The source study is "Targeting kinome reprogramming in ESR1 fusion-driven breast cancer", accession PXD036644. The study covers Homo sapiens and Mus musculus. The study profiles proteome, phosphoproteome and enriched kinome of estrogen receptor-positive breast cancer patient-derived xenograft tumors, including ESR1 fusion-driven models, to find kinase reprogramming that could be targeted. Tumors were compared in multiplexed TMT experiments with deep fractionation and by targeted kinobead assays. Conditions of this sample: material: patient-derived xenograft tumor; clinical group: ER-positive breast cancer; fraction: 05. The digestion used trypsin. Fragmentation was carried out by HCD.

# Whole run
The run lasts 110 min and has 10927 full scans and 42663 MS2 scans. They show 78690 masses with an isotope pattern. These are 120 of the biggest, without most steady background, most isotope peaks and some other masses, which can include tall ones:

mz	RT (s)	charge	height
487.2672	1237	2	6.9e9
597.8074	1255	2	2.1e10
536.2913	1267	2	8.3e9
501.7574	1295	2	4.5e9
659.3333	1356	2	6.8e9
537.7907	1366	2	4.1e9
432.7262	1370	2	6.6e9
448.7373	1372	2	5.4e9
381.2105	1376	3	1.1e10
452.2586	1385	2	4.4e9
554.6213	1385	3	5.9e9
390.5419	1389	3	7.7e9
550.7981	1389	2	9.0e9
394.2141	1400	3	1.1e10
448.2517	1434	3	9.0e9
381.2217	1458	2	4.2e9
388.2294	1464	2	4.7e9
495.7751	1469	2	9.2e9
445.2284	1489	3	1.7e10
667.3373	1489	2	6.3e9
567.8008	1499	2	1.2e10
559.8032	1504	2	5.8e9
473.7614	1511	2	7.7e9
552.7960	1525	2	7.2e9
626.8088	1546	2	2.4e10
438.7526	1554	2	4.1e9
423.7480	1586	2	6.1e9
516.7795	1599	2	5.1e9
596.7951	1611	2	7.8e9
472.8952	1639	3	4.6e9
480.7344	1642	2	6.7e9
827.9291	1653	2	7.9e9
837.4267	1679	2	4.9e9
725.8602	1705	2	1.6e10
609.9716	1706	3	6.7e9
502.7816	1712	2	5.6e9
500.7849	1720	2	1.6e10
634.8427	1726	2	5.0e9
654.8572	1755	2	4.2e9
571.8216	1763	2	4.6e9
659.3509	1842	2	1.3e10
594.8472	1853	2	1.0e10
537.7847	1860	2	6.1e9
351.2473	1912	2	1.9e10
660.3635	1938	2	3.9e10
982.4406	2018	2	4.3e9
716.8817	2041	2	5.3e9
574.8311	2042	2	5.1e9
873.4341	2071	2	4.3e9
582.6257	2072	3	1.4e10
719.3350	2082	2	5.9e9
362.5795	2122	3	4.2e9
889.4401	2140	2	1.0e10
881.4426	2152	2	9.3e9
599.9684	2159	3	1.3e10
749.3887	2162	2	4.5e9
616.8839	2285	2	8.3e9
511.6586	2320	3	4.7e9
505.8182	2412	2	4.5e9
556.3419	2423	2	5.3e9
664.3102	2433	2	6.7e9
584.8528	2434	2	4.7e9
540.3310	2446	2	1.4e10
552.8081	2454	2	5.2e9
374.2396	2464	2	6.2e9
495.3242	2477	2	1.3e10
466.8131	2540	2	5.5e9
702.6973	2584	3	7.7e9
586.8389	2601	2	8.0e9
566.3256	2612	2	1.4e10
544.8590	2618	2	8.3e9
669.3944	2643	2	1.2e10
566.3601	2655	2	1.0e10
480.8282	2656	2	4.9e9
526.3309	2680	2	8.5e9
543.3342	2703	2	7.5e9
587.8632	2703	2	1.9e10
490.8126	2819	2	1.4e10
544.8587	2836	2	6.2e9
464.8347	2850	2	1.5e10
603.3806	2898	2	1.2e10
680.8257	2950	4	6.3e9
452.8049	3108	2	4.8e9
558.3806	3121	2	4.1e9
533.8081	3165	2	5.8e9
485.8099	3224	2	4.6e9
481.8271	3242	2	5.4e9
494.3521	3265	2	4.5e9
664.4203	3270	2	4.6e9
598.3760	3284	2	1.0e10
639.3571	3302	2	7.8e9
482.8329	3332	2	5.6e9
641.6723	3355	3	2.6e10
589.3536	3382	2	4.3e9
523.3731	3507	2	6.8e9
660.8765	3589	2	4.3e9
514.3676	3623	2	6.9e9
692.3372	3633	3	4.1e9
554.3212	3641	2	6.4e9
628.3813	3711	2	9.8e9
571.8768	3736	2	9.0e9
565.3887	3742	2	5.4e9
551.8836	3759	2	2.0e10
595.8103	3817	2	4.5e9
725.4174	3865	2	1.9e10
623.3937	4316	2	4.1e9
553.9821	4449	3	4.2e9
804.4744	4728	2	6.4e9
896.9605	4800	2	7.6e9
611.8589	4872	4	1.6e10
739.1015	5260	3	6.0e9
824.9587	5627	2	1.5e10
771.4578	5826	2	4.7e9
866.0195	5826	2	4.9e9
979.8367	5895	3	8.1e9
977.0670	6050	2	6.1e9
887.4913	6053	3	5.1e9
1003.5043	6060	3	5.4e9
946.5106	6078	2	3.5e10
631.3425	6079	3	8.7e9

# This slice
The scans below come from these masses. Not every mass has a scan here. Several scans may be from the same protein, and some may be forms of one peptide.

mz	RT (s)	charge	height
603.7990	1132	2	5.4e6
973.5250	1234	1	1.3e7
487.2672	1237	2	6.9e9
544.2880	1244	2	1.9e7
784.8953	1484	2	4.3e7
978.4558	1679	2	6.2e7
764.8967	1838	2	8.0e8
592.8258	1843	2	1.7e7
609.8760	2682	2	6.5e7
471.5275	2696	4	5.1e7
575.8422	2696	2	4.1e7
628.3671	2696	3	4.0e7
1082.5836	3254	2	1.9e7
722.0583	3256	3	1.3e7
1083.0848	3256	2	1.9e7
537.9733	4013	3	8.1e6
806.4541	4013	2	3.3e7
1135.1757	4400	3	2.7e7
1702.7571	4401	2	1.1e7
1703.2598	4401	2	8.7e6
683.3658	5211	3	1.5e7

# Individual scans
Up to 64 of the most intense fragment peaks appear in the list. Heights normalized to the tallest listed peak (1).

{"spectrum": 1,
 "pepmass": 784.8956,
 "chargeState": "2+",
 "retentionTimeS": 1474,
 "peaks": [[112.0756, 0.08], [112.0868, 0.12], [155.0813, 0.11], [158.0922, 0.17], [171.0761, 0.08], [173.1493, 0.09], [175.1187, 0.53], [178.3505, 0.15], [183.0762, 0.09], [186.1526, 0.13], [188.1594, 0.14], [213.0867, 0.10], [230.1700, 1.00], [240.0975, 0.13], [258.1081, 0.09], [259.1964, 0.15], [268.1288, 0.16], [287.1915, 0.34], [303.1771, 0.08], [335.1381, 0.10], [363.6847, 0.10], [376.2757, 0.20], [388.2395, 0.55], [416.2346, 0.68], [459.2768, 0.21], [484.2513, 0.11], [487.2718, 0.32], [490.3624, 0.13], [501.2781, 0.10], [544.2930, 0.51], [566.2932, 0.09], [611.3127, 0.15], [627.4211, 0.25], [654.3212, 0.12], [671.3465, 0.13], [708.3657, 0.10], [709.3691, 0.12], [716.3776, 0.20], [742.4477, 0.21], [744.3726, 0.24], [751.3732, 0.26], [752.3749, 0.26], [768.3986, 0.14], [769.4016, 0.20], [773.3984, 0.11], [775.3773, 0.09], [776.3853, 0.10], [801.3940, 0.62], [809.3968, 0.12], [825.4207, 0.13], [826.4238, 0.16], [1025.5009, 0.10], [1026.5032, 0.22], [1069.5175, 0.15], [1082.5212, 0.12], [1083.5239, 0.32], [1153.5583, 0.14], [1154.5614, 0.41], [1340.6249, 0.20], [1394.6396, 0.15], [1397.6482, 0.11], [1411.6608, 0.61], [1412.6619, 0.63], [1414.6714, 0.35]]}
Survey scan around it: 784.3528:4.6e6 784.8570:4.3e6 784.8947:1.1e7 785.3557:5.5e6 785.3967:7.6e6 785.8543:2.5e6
Putative IDs: {"(+229.16)-GEAGP(+15.99)SGPP(+15.99)GPTGAR": "fair, 75%"}
Peaks accounted for: immonium R-NH3 112.0868, GP internal 155.0813, y1-NH3 158.0922, GP(+15.99) internal 171.0761, y1 175.1187, tag ion 230.1700, EAG-H2O internal 240.0975, EAG internal 258.1081, a1 259.1964, GPP(+15.99) internal 268.1288, b1 287.1915, y3 303.1771, a2 388.2395, b2 416.2346, a3 459.2768, y5-NH3 484.2513, b3 487.2718, y5 501.2781, b4 544.2930, y7-NH3 654.3212, y7 671.3465, a6 716.3776, b6 744.3726, y8-NH3 751.3732, y8 768.3986, a7 773.3984, parent-NH3²⁺ 776.3853, b7 801.3940, y9 825.4207, y11 1025.5009, y12 1082.5212, y13 1153.5583

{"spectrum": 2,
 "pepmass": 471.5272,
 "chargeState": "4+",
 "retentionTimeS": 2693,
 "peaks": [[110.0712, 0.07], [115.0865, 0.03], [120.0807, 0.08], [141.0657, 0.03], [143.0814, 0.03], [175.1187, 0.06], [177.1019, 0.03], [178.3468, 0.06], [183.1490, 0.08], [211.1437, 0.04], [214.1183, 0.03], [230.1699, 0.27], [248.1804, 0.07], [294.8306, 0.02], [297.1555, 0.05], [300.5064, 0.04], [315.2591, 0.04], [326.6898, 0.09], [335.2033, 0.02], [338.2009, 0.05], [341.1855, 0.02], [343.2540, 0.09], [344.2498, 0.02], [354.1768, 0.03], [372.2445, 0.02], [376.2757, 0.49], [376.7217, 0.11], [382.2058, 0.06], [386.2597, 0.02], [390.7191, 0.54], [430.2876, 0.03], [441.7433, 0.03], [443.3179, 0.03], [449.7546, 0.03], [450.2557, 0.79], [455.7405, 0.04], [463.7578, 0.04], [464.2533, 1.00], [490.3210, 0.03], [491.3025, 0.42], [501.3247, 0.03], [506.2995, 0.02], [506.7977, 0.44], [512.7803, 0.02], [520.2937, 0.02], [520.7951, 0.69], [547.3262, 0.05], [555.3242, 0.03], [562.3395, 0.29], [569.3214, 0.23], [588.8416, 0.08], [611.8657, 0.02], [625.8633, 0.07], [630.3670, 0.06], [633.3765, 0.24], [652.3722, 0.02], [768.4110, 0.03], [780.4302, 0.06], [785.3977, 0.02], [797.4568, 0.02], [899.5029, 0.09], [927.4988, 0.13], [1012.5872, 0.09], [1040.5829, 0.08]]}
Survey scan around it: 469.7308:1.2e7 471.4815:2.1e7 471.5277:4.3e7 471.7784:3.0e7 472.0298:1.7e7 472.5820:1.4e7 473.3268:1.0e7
Putative IDs: {"(+229.16)-RHEQFIPIAADK(+229.16)": "firm, 99%"}
Peaks accounted for: immonium H 110.0712, AA-CO internal 115.0865, immonium F 120.0807, AA internal 143.0814, IP-CO internal 183.1490, IP internal 211.1437, tag ion 230.1699, b3²⁺ 326.6898, y1 376.2757, b4-NH3²⁺ 382.2058, b4²⁺ 390.7191, b5-NH3²⁺ 455.7405, b5²⁺ 464.2533, y2 491.3025, b2-NH3 506.2995, b6²⁺ 520.7951, y3 562.3395, b7²⁺ 569.3214, b8²⁺ 625.8633, y4 633.3765, b3 652.3722, b4 780.4302, a5 899.5029, b5 927.4988, a6 1012.5872, b6 1040.5829

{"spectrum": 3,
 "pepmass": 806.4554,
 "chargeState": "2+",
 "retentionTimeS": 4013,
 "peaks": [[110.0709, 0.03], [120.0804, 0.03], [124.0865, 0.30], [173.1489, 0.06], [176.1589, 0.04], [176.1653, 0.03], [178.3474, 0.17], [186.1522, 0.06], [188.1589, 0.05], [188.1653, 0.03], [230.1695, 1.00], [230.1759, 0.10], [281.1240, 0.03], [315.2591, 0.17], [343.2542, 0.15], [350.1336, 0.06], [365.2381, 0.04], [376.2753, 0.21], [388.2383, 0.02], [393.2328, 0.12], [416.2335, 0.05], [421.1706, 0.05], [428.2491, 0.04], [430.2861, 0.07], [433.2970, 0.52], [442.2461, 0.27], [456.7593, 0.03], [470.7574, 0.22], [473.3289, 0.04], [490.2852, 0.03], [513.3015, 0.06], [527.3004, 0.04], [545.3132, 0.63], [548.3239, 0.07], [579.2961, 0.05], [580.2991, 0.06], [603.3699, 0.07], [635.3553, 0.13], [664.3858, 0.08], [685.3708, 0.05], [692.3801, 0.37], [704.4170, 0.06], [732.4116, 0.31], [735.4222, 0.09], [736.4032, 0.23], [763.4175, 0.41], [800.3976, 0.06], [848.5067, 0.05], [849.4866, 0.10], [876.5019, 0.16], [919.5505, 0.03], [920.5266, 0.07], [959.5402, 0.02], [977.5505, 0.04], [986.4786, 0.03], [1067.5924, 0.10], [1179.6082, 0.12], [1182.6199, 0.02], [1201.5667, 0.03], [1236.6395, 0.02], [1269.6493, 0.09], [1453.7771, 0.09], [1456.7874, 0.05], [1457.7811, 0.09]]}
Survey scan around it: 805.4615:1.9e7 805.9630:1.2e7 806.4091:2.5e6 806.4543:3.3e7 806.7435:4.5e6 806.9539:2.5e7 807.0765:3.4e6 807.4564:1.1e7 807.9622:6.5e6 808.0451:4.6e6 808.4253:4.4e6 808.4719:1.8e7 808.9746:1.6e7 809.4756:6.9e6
Putative IDs: {"(+229.16)-ISDFAITSDGK(+229.16)": "firm, 99%"}
Peaks accounted for: immonium F 120.0804, tag ion 230.1695, a1 315.2591, b1 343.2542, SDF internal 350.1336, y1 376.2753, SDFA internal 421.1706, b2 430.2861, y2 433.2970, b3-H2O 527.3004, b3 545.3132, y3 548.3239, y4 635.3553, a4 664.3858, b4 692.3801, a5 735.4222, y5 736.4032, b5 763.4175, a6 848.5067, y6 849.4866, b6 876.5019, y7 920.5266, b7-H2O 959.5402, b7 977.5505, y8 1067.5924, b9 1179.6082, y9 1182.6199, b10 1236.6395, y10 1269.6493

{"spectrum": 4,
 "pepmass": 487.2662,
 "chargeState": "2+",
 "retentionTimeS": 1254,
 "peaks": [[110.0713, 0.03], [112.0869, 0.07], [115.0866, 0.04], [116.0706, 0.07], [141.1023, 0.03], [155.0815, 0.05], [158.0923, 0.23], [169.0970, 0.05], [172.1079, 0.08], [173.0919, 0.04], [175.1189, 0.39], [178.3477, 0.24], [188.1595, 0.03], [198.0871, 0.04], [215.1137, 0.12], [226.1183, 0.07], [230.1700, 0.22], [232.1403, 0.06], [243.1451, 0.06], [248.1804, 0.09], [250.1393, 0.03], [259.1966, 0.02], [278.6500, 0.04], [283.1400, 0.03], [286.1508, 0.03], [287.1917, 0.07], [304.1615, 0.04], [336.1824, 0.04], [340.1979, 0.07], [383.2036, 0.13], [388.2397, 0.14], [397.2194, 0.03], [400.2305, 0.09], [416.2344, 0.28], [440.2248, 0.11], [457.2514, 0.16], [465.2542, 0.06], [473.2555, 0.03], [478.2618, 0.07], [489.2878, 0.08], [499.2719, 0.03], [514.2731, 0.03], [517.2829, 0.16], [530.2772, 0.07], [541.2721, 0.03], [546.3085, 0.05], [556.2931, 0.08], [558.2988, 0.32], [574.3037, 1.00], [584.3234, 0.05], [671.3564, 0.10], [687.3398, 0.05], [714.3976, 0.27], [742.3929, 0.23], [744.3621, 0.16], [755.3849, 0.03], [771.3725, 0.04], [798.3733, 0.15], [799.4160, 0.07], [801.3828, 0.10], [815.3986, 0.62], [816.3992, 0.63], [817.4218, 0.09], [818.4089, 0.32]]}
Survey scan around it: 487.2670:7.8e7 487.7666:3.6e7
Putative IDs: {"(+229.16)-GETGPAGR": "firm, 99%"}
Peaks accounted for: immonium R-NH3 112.0869, PA-CO internal 141.1023, GP internal 155.0815, y1-NH3 158.0923, PA internal 169.0970, y1 175.1189, y2-NH3 215.1137, GPA internal 226.1183, tag ion 230.1700, y2 232.1403, a1 259.1966, GPAG internal 283.1400, y3-NH3 286.1508, b1 287.1917, y4-NH3 383.2036, a2 388.2397, y4 400.2305, b2 416.2344, y5-NH3 440.2248, y5 457.2514, parent-H2O²⁺ 478.2618, a3 489.2878, b3-H2O 499.2719, b3 517.2829, y6-NH3 541.2721, a4 546.3085, b4-H2O 556.2931, y6 558.2988, b4 574.3037, b5 671.3564, y7 687.3398, a6 714.3976, b6 742.3929, b7 799.4160

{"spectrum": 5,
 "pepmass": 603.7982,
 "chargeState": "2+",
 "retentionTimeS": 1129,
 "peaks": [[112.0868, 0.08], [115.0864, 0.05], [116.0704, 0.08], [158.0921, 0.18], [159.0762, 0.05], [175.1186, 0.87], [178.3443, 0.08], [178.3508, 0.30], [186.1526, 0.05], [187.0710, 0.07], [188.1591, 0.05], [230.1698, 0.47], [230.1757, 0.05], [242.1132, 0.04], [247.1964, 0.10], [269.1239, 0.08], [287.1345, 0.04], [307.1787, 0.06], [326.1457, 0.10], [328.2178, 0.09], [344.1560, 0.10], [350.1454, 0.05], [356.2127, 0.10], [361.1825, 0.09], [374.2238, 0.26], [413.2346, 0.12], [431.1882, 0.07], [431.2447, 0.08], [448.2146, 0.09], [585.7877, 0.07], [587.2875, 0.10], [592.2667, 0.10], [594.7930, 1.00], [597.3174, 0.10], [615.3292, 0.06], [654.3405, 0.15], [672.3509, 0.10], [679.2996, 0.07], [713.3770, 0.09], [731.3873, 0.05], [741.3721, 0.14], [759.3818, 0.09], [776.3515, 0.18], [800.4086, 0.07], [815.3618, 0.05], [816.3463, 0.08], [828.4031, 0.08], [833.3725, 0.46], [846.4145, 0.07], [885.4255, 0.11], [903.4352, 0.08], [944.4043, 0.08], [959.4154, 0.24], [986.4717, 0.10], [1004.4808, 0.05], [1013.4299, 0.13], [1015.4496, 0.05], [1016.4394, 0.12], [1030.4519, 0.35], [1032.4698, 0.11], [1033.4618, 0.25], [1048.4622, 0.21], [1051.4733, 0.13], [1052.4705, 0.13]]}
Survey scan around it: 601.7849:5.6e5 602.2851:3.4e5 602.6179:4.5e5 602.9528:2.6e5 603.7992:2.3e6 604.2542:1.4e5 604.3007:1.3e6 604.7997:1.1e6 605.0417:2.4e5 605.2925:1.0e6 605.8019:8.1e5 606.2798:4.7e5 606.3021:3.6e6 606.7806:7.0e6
Putative IDs: no reliable match

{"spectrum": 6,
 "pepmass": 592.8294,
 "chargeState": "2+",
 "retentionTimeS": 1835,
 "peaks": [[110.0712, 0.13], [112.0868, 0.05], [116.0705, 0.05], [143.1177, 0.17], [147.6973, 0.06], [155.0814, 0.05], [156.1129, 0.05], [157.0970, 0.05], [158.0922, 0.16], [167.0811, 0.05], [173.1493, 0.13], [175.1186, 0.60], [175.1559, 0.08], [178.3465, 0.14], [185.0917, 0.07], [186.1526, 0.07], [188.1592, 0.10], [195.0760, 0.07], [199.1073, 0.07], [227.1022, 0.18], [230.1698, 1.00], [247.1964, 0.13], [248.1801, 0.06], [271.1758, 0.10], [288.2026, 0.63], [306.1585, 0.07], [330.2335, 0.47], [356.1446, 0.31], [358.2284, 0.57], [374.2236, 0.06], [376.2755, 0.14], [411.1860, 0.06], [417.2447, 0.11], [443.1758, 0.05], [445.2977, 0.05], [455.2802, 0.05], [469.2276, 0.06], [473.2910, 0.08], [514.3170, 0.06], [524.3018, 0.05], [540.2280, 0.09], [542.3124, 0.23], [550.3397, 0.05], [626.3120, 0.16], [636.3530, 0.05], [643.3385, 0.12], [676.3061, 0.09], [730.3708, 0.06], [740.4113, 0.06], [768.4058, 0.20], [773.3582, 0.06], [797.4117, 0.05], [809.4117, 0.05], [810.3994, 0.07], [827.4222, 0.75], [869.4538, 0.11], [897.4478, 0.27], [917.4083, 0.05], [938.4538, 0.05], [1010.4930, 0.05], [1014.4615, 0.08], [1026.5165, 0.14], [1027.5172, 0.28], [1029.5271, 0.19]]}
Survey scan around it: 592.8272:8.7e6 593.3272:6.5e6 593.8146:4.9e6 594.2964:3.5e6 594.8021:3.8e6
Putative IDs: {"(+229.16)-QPSPEEIR": "tentative, 55%", "(+229.16)-QPSPEELR": "speculative, 35%"}
I/L variants: identical fragment masses.
Fragments explained for the first candidate: immonium R-NH3 112.0868, PS-CO internal 157.0970, y1-NH3 158.0922, PS-H2O internal 167.0811, y1 175.1186, PS internal 185.0917, PE-CO internal 199.1073, PE internal 227.1022, tag ion 230.1698, y2-NH3 271.1758, y2 288.2026, a1 330.2335, PEE internal 356.1446, b1 358.2284, PSPE internal 411.1860, y3 417.2447, SPEE internal 443.1758, b2 455.2802, PEEI internal 469.2276, a3 514.3170, b3-H2O 524.3018, PSPEE internal 540.2280, b3 542.3124, y5-NH3 626.3120, y5 643.3385, y6 730.3708, a5 740.4113, b5 768.4058, y7-H2O 809.4117, y7-NH3 810.3994, y7 827.4222, a6 869.4538, b6 897.4478

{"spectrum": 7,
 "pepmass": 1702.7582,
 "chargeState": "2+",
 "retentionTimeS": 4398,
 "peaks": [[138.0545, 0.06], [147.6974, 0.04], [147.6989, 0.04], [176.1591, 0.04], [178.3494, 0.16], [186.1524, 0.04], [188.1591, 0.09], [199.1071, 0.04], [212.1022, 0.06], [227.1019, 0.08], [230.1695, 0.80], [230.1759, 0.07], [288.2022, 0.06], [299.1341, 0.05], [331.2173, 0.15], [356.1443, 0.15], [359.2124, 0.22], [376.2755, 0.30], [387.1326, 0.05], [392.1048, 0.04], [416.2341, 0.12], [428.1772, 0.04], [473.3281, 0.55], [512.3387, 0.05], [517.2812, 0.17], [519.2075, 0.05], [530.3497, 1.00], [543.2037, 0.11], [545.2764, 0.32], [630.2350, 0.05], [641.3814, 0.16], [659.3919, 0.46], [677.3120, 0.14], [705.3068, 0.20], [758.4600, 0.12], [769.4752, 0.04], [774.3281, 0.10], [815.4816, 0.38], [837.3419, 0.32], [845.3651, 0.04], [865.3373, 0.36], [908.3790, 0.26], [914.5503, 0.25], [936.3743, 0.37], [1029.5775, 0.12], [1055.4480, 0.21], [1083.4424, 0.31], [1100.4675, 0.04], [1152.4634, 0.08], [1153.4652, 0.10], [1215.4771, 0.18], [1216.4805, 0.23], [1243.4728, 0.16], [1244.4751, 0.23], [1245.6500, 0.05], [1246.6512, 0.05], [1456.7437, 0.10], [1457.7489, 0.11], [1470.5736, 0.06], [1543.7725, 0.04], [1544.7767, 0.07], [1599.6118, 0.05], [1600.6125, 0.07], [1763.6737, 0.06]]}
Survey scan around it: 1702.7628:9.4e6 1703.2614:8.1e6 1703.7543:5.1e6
Putative IDs: {"(+229.16)-EGEC(+57.02)C(+57.02)AFC(+57.02)PEEYVSPNSEDVGVEGPK(+229.16) as its M+1 isotope": "good, 90%", "(+229.16)-EGEC(+57.02)C(+57.02)AFC(+57.02)PEEYVSPN(+0.98)SEDVGVEGPK(+229.16)": "speculative, 5%"}
The extra dalton could be deamidation or an isotope peak.
Fragments explained for the first candidate: PE-CO internal 199.1071, PN internal 212.1022, PE internal 227.1019, tag ion 230.1695, SPN internal 299.1341, a1 331.2173, PEE internal 356.1443, b1 359.2124, y1 376.2755, C(+57.02)PE internal 387.1326, C(+57.02)C(+57.02)A internal 392.1048, b2 416.2341, PNSE internal 428.1772, y2 473.3281, y3-H2O 512.3387, a3 517.2812, PEEY internal 519.2075, y3 530.3497, PNSED internal 543.2037, b3 545.2764, y4-H2O 641.3814, y4 659.3919, a4 677.3120, b4 705.3068, y5 758.4600, y6 815.4816, a5 837.3419, b5 865.3373, a6 908.3790, y7 914.5503, b6 936.3743, y8 1029.5775, a7 1055.4480, b7 1083.4424, a8 1215.4771, a8+i 1216.4805, b8 1243.4728, b8+i 1244.4751, y10 1245.6500, y10+i 1246.6512, y12 1456.7437, y12+i 1457.7489, y13 1543.7725, y13+i 1544.7767

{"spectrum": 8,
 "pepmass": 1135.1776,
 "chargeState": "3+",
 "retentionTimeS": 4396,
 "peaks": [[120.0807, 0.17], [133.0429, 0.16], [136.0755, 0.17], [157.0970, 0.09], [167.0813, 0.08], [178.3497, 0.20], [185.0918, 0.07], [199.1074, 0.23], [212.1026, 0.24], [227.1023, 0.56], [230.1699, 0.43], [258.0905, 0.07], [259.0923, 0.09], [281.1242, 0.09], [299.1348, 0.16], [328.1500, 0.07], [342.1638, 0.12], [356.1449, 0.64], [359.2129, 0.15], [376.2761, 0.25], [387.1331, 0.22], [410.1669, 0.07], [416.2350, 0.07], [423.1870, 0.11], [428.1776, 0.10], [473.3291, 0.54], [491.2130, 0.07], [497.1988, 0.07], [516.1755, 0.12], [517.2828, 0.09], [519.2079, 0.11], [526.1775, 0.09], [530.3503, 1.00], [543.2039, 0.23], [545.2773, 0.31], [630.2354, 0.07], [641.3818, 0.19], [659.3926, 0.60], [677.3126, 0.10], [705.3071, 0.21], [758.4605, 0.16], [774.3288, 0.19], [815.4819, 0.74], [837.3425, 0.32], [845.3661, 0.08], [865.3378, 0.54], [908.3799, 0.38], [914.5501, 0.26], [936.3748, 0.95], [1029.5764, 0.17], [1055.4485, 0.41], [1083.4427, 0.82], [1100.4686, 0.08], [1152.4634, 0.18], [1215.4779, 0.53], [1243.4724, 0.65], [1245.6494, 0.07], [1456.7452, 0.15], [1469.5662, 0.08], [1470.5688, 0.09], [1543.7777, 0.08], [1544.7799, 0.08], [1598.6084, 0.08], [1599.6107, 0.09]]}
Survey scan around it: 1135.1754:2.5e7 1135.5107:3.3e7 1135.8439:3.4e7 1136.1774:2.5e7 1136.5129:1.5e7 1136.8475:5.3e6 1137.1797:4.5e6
Putative IDs: {"(+229.16)-EGEC(+57.02)C(+57.02)AFC(+57.02)PEEYVSPNSEDVGVEGPK(+229.16)": "firm, 99%"}
Peaks accounted for: immonium F 120.0807, immonium C(cam) 133.0429, immonium Y 136.0755, VG internal 157.0970, SP-H2O internal 167.0813, SP internal 185.0918, PE-CO internal 199.1074, PN internal 212.1026, PE internal 227.1023, tag ion 230.1699, C(+57.02)P internal 258.0905, EE internal 259.0923, SPN-H2O internal 281.1242, SPN internal 299.1348, PEE internal 356.1449, b1 359.2129, y1 376.2761, C(+57.02)PE internal 387.1331, b2 416.2350, PNSE internal 428.1776, y2 473.3291, C(+57.02)PEE internal 516.1755, a3 517.2828, PEEY internal 519.2079, y3 530.3503, PNSED internal 543.2039, b3 545.2773, y4-H2O 641.3818, y4 659.3926, a4 677.3126, b4 705.3071, y5 758.4605, y6 815.4819, a5 837.3425, b5 865.3378, a6 908.3799, y7 914.5501, b6 936.3748, y8 1029.5764, a7 1055.4485, b7 1083.4427, a8 1215.4779, b8 1243.4724, y10 1245.6494, y12 1456.7452, b10 1469.5662, b10+i 1470.5688, y13 1543.7777, y13+i 1544.7799, b11 1598.6084, b11+i 1599.6107

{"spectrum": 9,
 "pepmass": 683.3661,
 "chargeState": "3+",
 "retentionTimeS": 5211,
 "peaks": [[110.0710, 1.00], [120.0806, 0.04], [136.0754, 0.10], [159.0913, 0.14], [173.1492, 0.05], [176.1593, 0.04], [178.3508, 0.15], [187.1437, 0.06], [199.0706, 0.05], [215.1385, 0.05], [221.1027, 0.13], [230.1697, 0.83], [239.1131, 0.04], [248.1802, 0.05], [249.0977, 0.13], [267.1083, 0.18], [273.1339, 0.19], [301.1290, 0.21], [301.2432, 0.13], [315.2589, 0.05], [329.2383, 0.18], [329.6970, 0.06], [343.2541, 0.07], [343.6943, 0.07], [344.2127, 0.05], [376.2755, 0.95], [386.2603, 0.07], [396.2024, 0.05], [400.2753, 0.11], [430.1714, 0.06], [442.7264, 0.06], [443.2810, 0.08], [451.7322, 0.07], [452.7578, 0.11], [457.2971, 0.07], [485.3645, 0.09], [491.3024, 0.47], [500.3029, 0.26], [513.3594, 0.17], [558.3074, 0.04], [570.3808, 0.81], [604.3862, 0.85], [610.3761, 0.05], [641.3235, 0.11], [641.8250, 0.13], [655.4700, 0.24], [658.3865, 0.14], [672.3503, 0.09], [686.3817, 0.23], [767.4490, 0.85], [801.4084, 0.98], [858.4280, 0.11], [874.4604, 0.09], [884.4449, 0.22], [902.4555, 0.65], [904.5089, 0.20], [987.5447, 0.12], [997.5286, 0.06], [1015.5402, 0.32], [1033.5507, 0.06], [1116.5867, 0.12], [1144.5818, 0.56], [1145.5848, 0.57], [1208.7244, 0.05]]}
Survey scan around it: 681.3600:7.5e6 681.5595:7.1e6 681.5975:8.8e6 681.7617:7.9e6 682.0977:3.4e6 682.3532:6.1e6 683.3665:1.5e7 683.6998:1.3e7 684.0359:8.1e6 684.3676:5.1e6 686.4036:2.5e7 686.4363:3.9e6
Putative IDs: {"(+229.16)-VGGGWDTLEHYLDK(+229.16)": "firm, 99%"}
Peaks accounted for: immonium H 110.0710, immonium Y 136.0754, immonium W 159.0913, TL-CO internal 187.1437, TL internal 215.1385, tag ion 230.1697, EH-CO internal 239.1131, EH-H2O internal 249.0977, EH internal 267.1083, HY-CO internal 273.1339, HY internal 301.1290, a1 301.2432, b1 329.2383, y1 376.2755, b2 386.2603, EHY internal 430.1714, b3 443.2810, y5²⁺ 452.7578, y2 491.3024, b4 500.3029, y3 604.3862, b10²⁺ 641.3235, b10²⁺+i 641.8250, a5 658.3865, b5 686.3817, y4 767.4490, b6 801.4084, a7 874.4604, b7-H2O 884.4449, b7 902.4555, y5 904.5089, a8 987.5447, b8-H2O 997.5286, b8 1015.5402, y6 1033.5507, a9 1116.5867, b9 1144.5818, b9+i 1145.5848

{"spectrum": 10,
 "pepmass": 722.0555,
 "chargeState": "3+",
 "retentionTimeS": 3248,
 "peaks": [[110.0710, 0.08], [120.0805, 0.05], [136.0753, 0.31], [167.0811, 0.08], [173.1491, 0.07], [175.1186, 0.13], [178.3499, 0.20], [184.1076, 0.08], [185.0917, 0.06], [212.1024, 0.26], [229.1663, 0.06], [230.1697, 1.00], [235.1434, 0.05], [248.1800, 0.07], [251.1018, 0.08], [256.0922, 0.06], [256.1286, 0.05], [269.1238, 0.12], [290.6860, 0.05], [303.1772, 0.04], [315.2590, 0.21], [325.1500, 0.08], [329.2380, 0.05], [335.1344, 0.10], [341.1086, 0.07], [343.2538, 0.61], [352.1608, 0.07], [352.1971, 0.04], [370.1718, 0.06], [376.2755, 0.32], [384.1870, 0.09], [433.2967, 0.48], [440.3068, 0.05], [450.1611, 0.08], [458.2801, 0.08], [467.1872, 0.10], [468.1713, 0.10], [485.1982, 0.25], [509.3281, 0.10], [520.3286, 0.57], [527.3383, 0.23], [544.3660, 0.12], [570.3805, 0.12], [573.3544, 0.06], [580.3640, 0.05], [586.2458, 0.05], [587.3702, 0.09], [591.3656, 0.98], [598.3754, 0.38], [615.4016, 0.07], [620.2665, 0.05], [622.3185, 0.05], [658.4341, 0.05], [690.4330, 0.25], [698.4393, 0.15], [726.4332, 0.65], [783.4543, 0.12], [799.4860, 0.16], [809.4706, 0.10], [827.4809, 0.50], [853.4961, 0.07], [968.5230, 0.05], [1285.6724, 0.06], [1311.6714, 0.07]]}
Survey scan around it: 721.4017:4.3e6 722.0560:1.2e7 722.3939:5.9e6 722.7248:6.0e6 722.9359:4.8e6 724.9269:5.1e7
Putative IDs: {"(+229.16)-LPSAQTPNGTDYVASGK(+229.16)": "firm, 99%"}
Peaks accounted for: immonium Y 136.0753, PS-H2O internal 167.0811, PN-CO internal 184.1076, PS internal 185.0917, PN internal 212.1024, tag ion 230.1697, PSA internal 256.1286, PNG internal 269.1238, a1 315.2590, b1 343.2538, TPNG internal 370.1718, y1 376.2755, PSAQ internal 384.1870, y2 433.2967, b2 440.3068, PNGTD internal 485.1982, b3-H2O 509.3281, y3 520.3286, b3 527.3383, a4 570.3805, y4-H2O 573.3544, b4-H2O 580.3640, y4 591.3656, b4 598.3754, y5 690.4330, a5 698.4393, b5 726.4332, a6 799.4860, b6-H2O 809.4706, b6 827.4809, y6 853.4961, y7 968.5230, b11 1311.6714

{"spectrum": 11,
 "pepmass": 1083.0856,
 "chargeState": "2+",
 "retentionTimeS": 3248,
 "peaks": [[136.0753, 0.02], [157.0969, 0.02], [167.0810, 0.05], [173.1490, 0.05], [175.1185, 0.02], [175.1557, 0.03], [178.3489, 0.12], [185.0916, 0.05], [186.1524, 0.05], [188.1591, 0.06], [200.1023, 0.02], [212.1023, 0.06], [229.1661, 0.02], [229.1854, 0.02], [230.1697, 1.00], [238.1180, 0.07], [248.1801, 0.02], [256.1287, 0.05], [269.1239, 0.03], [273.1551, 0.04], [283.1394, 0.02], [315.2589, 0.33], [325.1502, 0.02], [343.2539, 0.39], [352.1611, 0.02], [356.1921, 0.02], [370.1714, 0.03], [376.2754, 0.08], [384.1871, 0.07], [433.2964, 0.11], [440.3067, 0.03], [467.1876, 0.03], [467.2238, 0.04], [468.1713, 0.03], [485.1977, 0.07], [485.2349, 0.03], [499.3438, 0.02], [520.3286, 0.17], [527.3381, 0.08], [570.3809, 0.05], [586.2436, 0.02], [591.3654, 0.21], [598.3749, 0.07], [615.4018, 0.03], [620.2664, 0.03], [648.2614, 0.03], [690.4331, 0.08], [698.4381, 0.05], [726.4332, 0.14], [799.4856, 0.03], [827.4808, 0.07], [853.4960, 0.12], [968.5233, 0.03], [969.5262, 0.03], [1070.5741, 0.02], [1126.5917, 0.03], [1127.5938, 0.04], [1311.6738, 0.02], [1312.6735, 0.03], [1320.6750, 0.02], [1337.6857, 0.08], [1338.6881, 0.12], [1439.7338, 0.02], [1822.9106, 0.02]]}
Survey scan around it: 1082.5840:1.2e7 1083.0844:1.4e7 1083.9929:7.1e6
Putative IDs: {"(+229.16)-LPSAQTPNGTDYVASGK(+229.16) as its M+1 isotope": "good, 95%"}
Peaks accounted for: immonium Y 136.0753, PS-CO internal 157.0969, PS-H2O internal 167.0810, PS internal 185.0916, AQ internal 200.1023, PN internal 212.1023, tag ion 230.1697, PSA-H2O internal 238.1180, PSA internal 256.1287, PNG internal 269.1239, a1 315.2589, b1 343.2539, TPNG internal 370.1714, y1 376.2754, PSAQ internal 384.1871, y2 433.2964, b2 440.3067, PNGTD internal 485.1977, PSAQT internal 485.2349, a3 499.3438, y3 520.3286, b3 527.3381, a4 570.3809, y4 591.3654, b4 598.3749, PNGTDY internal 648.2614, y5 690.4331, a5 698.4381, b5 726.4332, a6 799.4856, b6 827.4808, y6 853.4960, y7 968.5233, y7+i 969.5262, y9 1126.5917, y9+i 1127.5938, b11 1311.6738, b11+i 1312.6735, y11 1337.6857, y11+i 1338.6881

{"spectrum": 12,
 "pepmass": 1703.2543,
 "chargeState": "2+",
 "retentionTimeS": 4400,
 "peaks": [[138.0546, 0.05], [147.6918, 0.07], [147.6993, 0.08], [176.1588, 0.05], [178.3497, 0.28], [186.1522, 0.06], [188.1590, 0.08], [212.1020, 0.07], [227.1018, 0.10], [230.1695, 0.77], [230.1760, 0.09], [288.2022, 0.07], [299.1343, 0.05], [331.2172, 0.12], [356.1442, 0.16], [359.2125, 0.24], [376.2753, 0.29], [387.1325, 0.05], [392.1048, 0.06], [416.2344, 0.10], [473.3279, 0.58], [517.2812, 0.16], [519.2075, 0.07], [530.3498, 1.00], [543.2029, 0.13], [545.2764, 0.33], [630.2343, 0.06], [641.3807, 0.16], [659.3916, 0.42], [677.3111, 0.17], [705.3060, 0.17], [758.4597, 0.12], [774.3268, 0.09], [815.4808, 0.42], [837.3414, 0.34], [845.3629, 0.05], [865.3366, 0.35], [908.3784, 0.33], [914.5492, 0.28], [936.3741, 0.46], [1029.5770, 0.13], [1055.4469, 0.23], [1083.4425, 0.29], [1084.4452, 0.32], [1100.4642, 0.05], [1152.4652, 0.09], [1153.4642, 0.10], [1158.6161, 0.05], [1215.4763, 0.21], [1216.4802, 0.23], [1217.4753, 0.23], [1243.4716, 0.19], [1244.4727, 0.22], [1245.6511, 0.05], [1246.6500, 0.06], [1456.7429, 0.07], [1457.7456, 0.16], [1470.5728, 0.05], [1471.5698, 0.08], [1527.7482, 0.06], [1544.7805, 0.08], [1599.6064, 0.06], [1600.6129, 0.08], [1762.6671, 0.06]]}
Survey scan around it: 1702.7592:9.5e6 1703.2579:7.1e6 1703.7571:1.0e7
Putative IDs: {"(+229.16)-EGEC(+57.02)C(+57.02)AFC(+57.02)PEEYVSPN(+0.98)SEDVGVEGPK(+229.16) as its M+1 isotope": "good, 85%", "(+229.16)-EGEC(+57.02)C(+57.02)AFC(+57.02)PEEYVSPNSEDVGVEGPK(+229.16) as its M+2 isotope": "speculative, 5%"}
The extra dalton could be deamidation or an isotope peak.
Fragments explained for the first candidate: PE internal 227.1018, tag ion 230.1695, a1 331.2172, PEE internal 356.1442, b1 359.2125, y1 376.2753, C(+57.02)PE internal 387.1325, C(+57.02)C(+57.02)A internal 392.1048, b2 416.2344, y2 473.3279, a3 517.2812, PEEY internal 519.2075, y3 530.3498, b3 545.2764, y4-H2O 641.3807, y4 659.3916, a4 677.3111, b4 705.3060, y5 758.4597, y6 815.4808, a5 837.3414, b5 865.3366, a6 908.3784, y7 914.5492, b6 936.3741, y8 1029.5770, a7 1055.4469, b7 1083.4425, b7+i 1084.4452, y9 1158.6161, a8 1215.4763, a8+i 1216.4802, a8+2i 1217.4753, b8 1243.4716, b8+i 1244.4727, y10 1245.6511, y10+i 1246.6500, y13-NH3 1527.7482

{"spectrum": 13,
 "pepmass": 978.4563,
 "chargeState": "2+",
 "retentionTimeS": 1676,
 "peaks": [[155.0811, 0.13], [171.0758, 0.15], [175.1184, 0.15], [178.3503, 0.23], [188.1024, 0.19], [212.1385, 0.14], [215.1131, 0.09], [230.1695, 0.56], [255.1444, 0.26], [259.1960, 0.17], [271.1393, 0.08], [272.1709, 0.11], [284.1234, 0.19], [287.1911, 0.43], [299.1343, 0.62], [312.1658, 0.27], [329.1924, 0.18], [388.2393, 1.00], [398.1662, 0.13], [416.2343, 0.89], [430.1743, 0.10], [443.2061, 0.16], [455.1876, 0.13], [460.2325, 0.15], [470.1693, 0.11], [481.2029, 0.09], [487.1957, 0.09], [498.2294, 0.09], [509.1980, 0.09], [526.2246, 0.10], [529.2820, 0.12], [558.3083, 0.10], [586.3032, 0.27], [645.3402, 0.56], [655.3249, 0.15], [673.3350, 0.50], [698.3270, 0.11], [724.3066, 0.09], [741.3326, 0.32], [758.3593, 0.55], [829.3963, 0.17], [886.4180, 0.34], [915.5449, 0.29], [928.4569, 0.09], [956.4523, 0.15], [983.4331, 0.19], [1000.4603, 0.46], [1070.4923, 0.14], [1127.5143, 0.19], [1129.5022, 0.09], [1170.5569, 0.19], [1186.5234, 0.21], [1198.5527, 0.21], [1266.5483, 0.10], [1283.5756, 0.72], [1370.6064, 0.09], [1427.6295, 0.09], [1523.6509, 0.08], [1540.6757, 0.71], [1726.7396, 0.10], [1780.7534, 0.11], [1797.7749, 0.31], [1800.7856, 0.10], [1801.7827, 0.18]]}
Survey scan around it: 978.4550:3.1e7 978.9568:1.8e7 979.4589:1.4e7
Putative IDs: {"(+229.16)-GEP(+15.99)GSPGENGAP(+15.99)GQMGPR": "fair, 75%"}
Peaks accounted for: PG internal 155.0811, P(+15.99)G internal 171.0758, y1 175.1184, tag ion 230.1695, y2-NH3 255.1444, a1 259.1960, y2 272.1709, PGE internal 284.1234, b1 287.1911, P(+15.99)GQ internal 299.1343, y3-NH3 312.1658, y3 329.1924, a2 388.2393, PGEN internal 398.1662, b2 416.2343, P(+15.99)GQM internal 430.1743, y4-NH3 443.2061, PGENG internal 455.1876, y4 460.2325, P(+15.99)GQMG internal 487.1957, PGENGA internal 526.2246, b3 529.2820, a4 558.3083, b4 586.3032, a5 645.3402, b5-H2O 655.3249, b5 673.3350, y7-NH3 741.3326, y7 758.3593, y8 829.3963, y9 886.4180, a8 928.4569, b8 956.4523, y10-NH3 983.4331, y10 1000.4603, b9 1070.4923, b10 1127.5143, y11 1129.5022, a11 1170.5569, y12 1186.5234, b11 1198.5527, y13-NH3 1266.5483, y13 1283.5756, y14 1370.6064, y15 1427.6295, y16-NH3 1523.6509, y16 1540.6757

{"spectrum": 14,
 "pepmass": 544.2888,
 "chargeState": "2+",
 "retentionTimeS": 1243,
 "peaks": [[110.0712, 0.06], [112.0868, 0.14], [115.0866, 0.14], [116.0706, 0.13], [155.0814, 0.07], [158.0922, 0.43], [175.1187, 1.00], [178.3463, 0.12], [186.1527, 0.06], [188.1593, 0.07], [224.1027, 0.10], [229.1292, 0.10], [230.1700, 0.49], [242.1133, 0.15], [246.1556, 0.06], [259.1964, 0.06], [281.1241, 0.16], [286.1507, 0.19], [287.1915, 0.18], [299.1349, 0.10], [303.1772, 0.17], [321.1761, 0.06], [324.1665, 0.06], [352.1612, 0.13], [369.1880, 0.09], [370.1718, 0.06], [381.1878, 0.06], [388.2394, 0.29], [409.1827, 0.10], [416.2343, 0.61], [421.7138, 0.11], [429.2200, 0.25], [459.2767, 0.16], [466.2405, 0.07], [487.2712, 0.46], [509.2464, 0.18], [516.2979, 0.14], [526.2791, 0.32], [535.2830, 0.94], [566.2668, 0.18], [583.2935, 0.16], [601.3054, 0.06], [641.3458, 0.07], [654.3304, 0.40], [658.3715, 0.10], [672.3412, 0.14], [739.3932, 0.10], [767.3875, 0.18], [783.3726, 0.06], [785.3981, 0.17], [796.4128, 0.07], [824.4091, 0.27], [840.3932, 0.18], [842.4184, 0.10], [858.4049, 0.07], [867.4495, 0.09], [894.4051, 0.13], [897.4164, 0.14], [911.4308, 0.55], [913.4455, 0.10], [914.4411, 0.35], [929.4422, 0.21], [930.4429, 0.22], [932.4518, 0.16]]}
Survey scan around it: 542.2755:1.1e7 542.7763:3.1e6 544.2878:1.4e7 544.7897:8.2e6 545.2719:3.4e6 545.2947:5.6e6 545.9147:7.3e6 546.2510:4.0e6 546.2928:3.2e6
Putative IDs: {"(+229.16)-GEAGP(+15.99)QGAR": "tentative, 45%"}
Peaks accounted for: immonium R-NH3 112.0868, y1-NH3 158.0922, y1 175.1187, y2-NH3 229.1292, tag ion 230.1700, P(+15.99)Q internal 242.1133, y2 246.1556, a1 259.1964, y3-NH3 286.1507, b1 287.1915, GP(+15.99)Q internal 299.1349, y3 303.1772, AGP(+15.99)Q internal 370.1718, a2 388.2394, b2 416.2343, a3 459.2767, b3 487.2712, b4-H2O 526.2791, parent-H2O²⁺ 535.2830, y6 601.3054, y7 672.3412, b6-H2O 767.3875, y8-H2O 783.3726, b6 785.3981, b7-H2O 824.4091, b7 842.4184

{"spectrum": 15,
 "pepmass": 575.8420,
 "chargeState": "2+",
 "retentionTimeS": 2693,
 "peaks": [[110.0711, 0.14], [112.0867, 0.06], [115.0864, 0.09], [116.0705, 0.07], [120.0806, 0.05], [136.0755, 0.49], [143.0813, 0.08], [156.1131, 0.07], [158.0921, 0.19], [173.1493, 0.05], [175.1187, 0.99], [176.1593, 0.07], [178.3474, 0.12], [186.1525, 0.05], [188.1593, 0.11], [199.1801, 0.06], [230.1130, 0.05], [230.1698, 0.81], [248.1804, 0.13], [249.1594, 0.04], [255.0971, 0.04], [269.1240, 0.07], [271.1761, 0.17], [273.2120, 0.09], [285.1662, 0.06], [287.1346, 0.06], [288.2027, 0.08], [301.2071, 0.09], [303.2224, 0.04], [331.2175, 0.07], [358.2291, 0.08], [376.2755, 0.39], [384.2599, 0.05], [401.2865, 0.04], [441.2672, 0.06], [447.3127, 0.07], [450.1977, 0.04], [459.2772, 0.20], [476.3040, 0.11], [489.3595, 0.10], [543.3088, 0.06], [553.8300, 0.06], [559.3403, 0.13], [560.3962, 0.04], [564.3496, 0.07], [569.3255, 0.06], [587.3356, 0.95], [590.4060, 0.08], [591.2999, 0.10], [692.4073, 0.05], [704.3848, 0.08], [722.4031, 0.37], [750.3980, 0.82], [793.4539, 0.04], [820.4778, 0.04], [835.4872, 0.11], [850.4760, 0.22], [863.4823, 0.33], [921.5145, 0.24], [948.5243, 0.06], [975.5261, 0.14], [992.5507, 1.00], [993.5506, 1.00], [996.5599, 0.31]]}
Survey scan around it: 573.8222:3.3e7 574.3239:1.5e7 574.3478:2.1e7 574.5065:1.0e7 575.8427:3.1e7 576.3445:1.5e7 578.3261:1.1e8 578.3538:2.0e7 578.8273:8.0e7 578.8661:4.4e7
Putative IDs: {"(+229.16)-AGTQYLLR": "firm, 99%"}
Peaks accounted for: immonium R-NH3 112.0867, immonium Y 136.0755, y1-NH3 158.0921, y1 175.1187, TQ internal 230.1130, tag ion 230.1698, GTQ-H2O internal 269.1240, y2-NH3 271.1761, a1 273.2120, GTQ internal 287.1346, y2 288.2027, b1 301.2071, b2 358.2291, y3-NH3 384.2599, y3 401.2865, b3-H2O 441.2672, GTQY internal 450.1977, b3 459.2772, a4 559.3403, y4 564.3496, b4-H2O 569.3255, b4 587.3356, y5 692.4073, a5 722.4031, b5 750.3980, y6 793.4539, a6 835.4872, y7 850.4760, b6 863.4823

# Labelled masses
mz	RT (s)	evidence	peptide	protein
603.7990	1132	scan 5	unknown	-
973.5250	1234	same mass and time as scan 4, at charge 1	(+229.16)-GETGPAGR	Col1a1
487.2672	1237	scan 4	(+229.16)-GETGPAGR	Col1a1
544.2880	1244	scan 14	(+229.16)-GEAGP(+15.99)QGAR (only a guess)	Col1a1, if the peptide is right
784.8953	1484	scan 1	(+229.16)-GEAGP(+15.99)SGPP(+15.99)GPTGAR (uncertain)	Col1a1, if the peptide is right
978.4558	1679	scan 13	(+229.16)-GEP(+15.99)GSPGENGAP(+15.99)GQMGPR (uncertain)	Col1a1, if the peptide is right
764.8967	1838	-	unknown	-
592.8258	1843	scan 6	(+229.16)-QPSPEEIR (I or L uncertain)	PRRC2C
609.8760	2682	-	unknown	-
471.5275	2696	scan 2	(+229.16)-RHEQFIPIAADK(+229.16)	PRRC2C
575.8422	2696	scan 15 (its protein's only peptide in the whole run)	(+229.16)-AGTQYLLR	SERPINB9 (rests on one peptide)
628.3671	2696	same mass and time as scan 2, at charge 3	(+229.16)-RHEQFIPIAADK(+229.16)	PRRC2C
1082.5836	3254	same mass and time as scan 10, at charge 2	(+229.16)-LPSAQTPNGTDYVASGK(+229.16)	PRRC2C
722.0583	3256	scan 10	(+229.16)-LPSAQTPNGTDYVASGK(+229.16)	PRRC2C
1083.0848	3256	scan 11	(+229.16)-LPSAQTPNGTDYVASGK(+229.16) as its M+1 isotope	PRRC2C
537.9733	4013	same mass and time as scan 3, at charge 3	(+229.16)-ISDFAITSDGK(+229.16)	Itih1
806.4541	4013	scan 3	(+229.16)-ISDFAITSDGK(+229.16)	Itih1
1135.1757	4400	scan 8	(+229.16)-EGEC(+57.02)C(+57.02)AFC(+57.02)PEEYVSPNSEDVGVEGPK(+229.16)	Col1a1
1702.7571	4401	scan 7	(+229.16)-EGEC(+57.02)C(+57.02)AFC(+57.02)PEEYVSPNSEDVGVEGPK(+229.16) as its M+1 isotope	Col1a1
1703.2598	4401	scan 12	(+229.16)-EGEC(+57.02)C(+57.02)AFC(+57.02)PEEYVSPN(+0.98)SEDVGVEGPK(+229.16) as its M+1 isotope	Col1a1
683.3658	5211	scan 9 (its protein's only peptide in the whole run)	(+229.16)-VGGGWDTLEHYLDK(+229.16)	GAS2L1 (rests on one peptide)

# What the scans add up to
- Scans 2, 6, 10 and 11: 3 peptides of Protein PRRC2C (PRRC2C, Q9Y520). These scans cover residues 498-505, 1393-1404 and 1960-1976 of its 2896 residues.
- Scans 4, 7, 8 and 12: 2 peptides of Collagen alpha-1(I) chain (Col1a1, P11087, Mus musculus). These scans cover residues 79-104 and 900-907 of its 1453 residues. Scans 1, 13 and 14 may belong here too.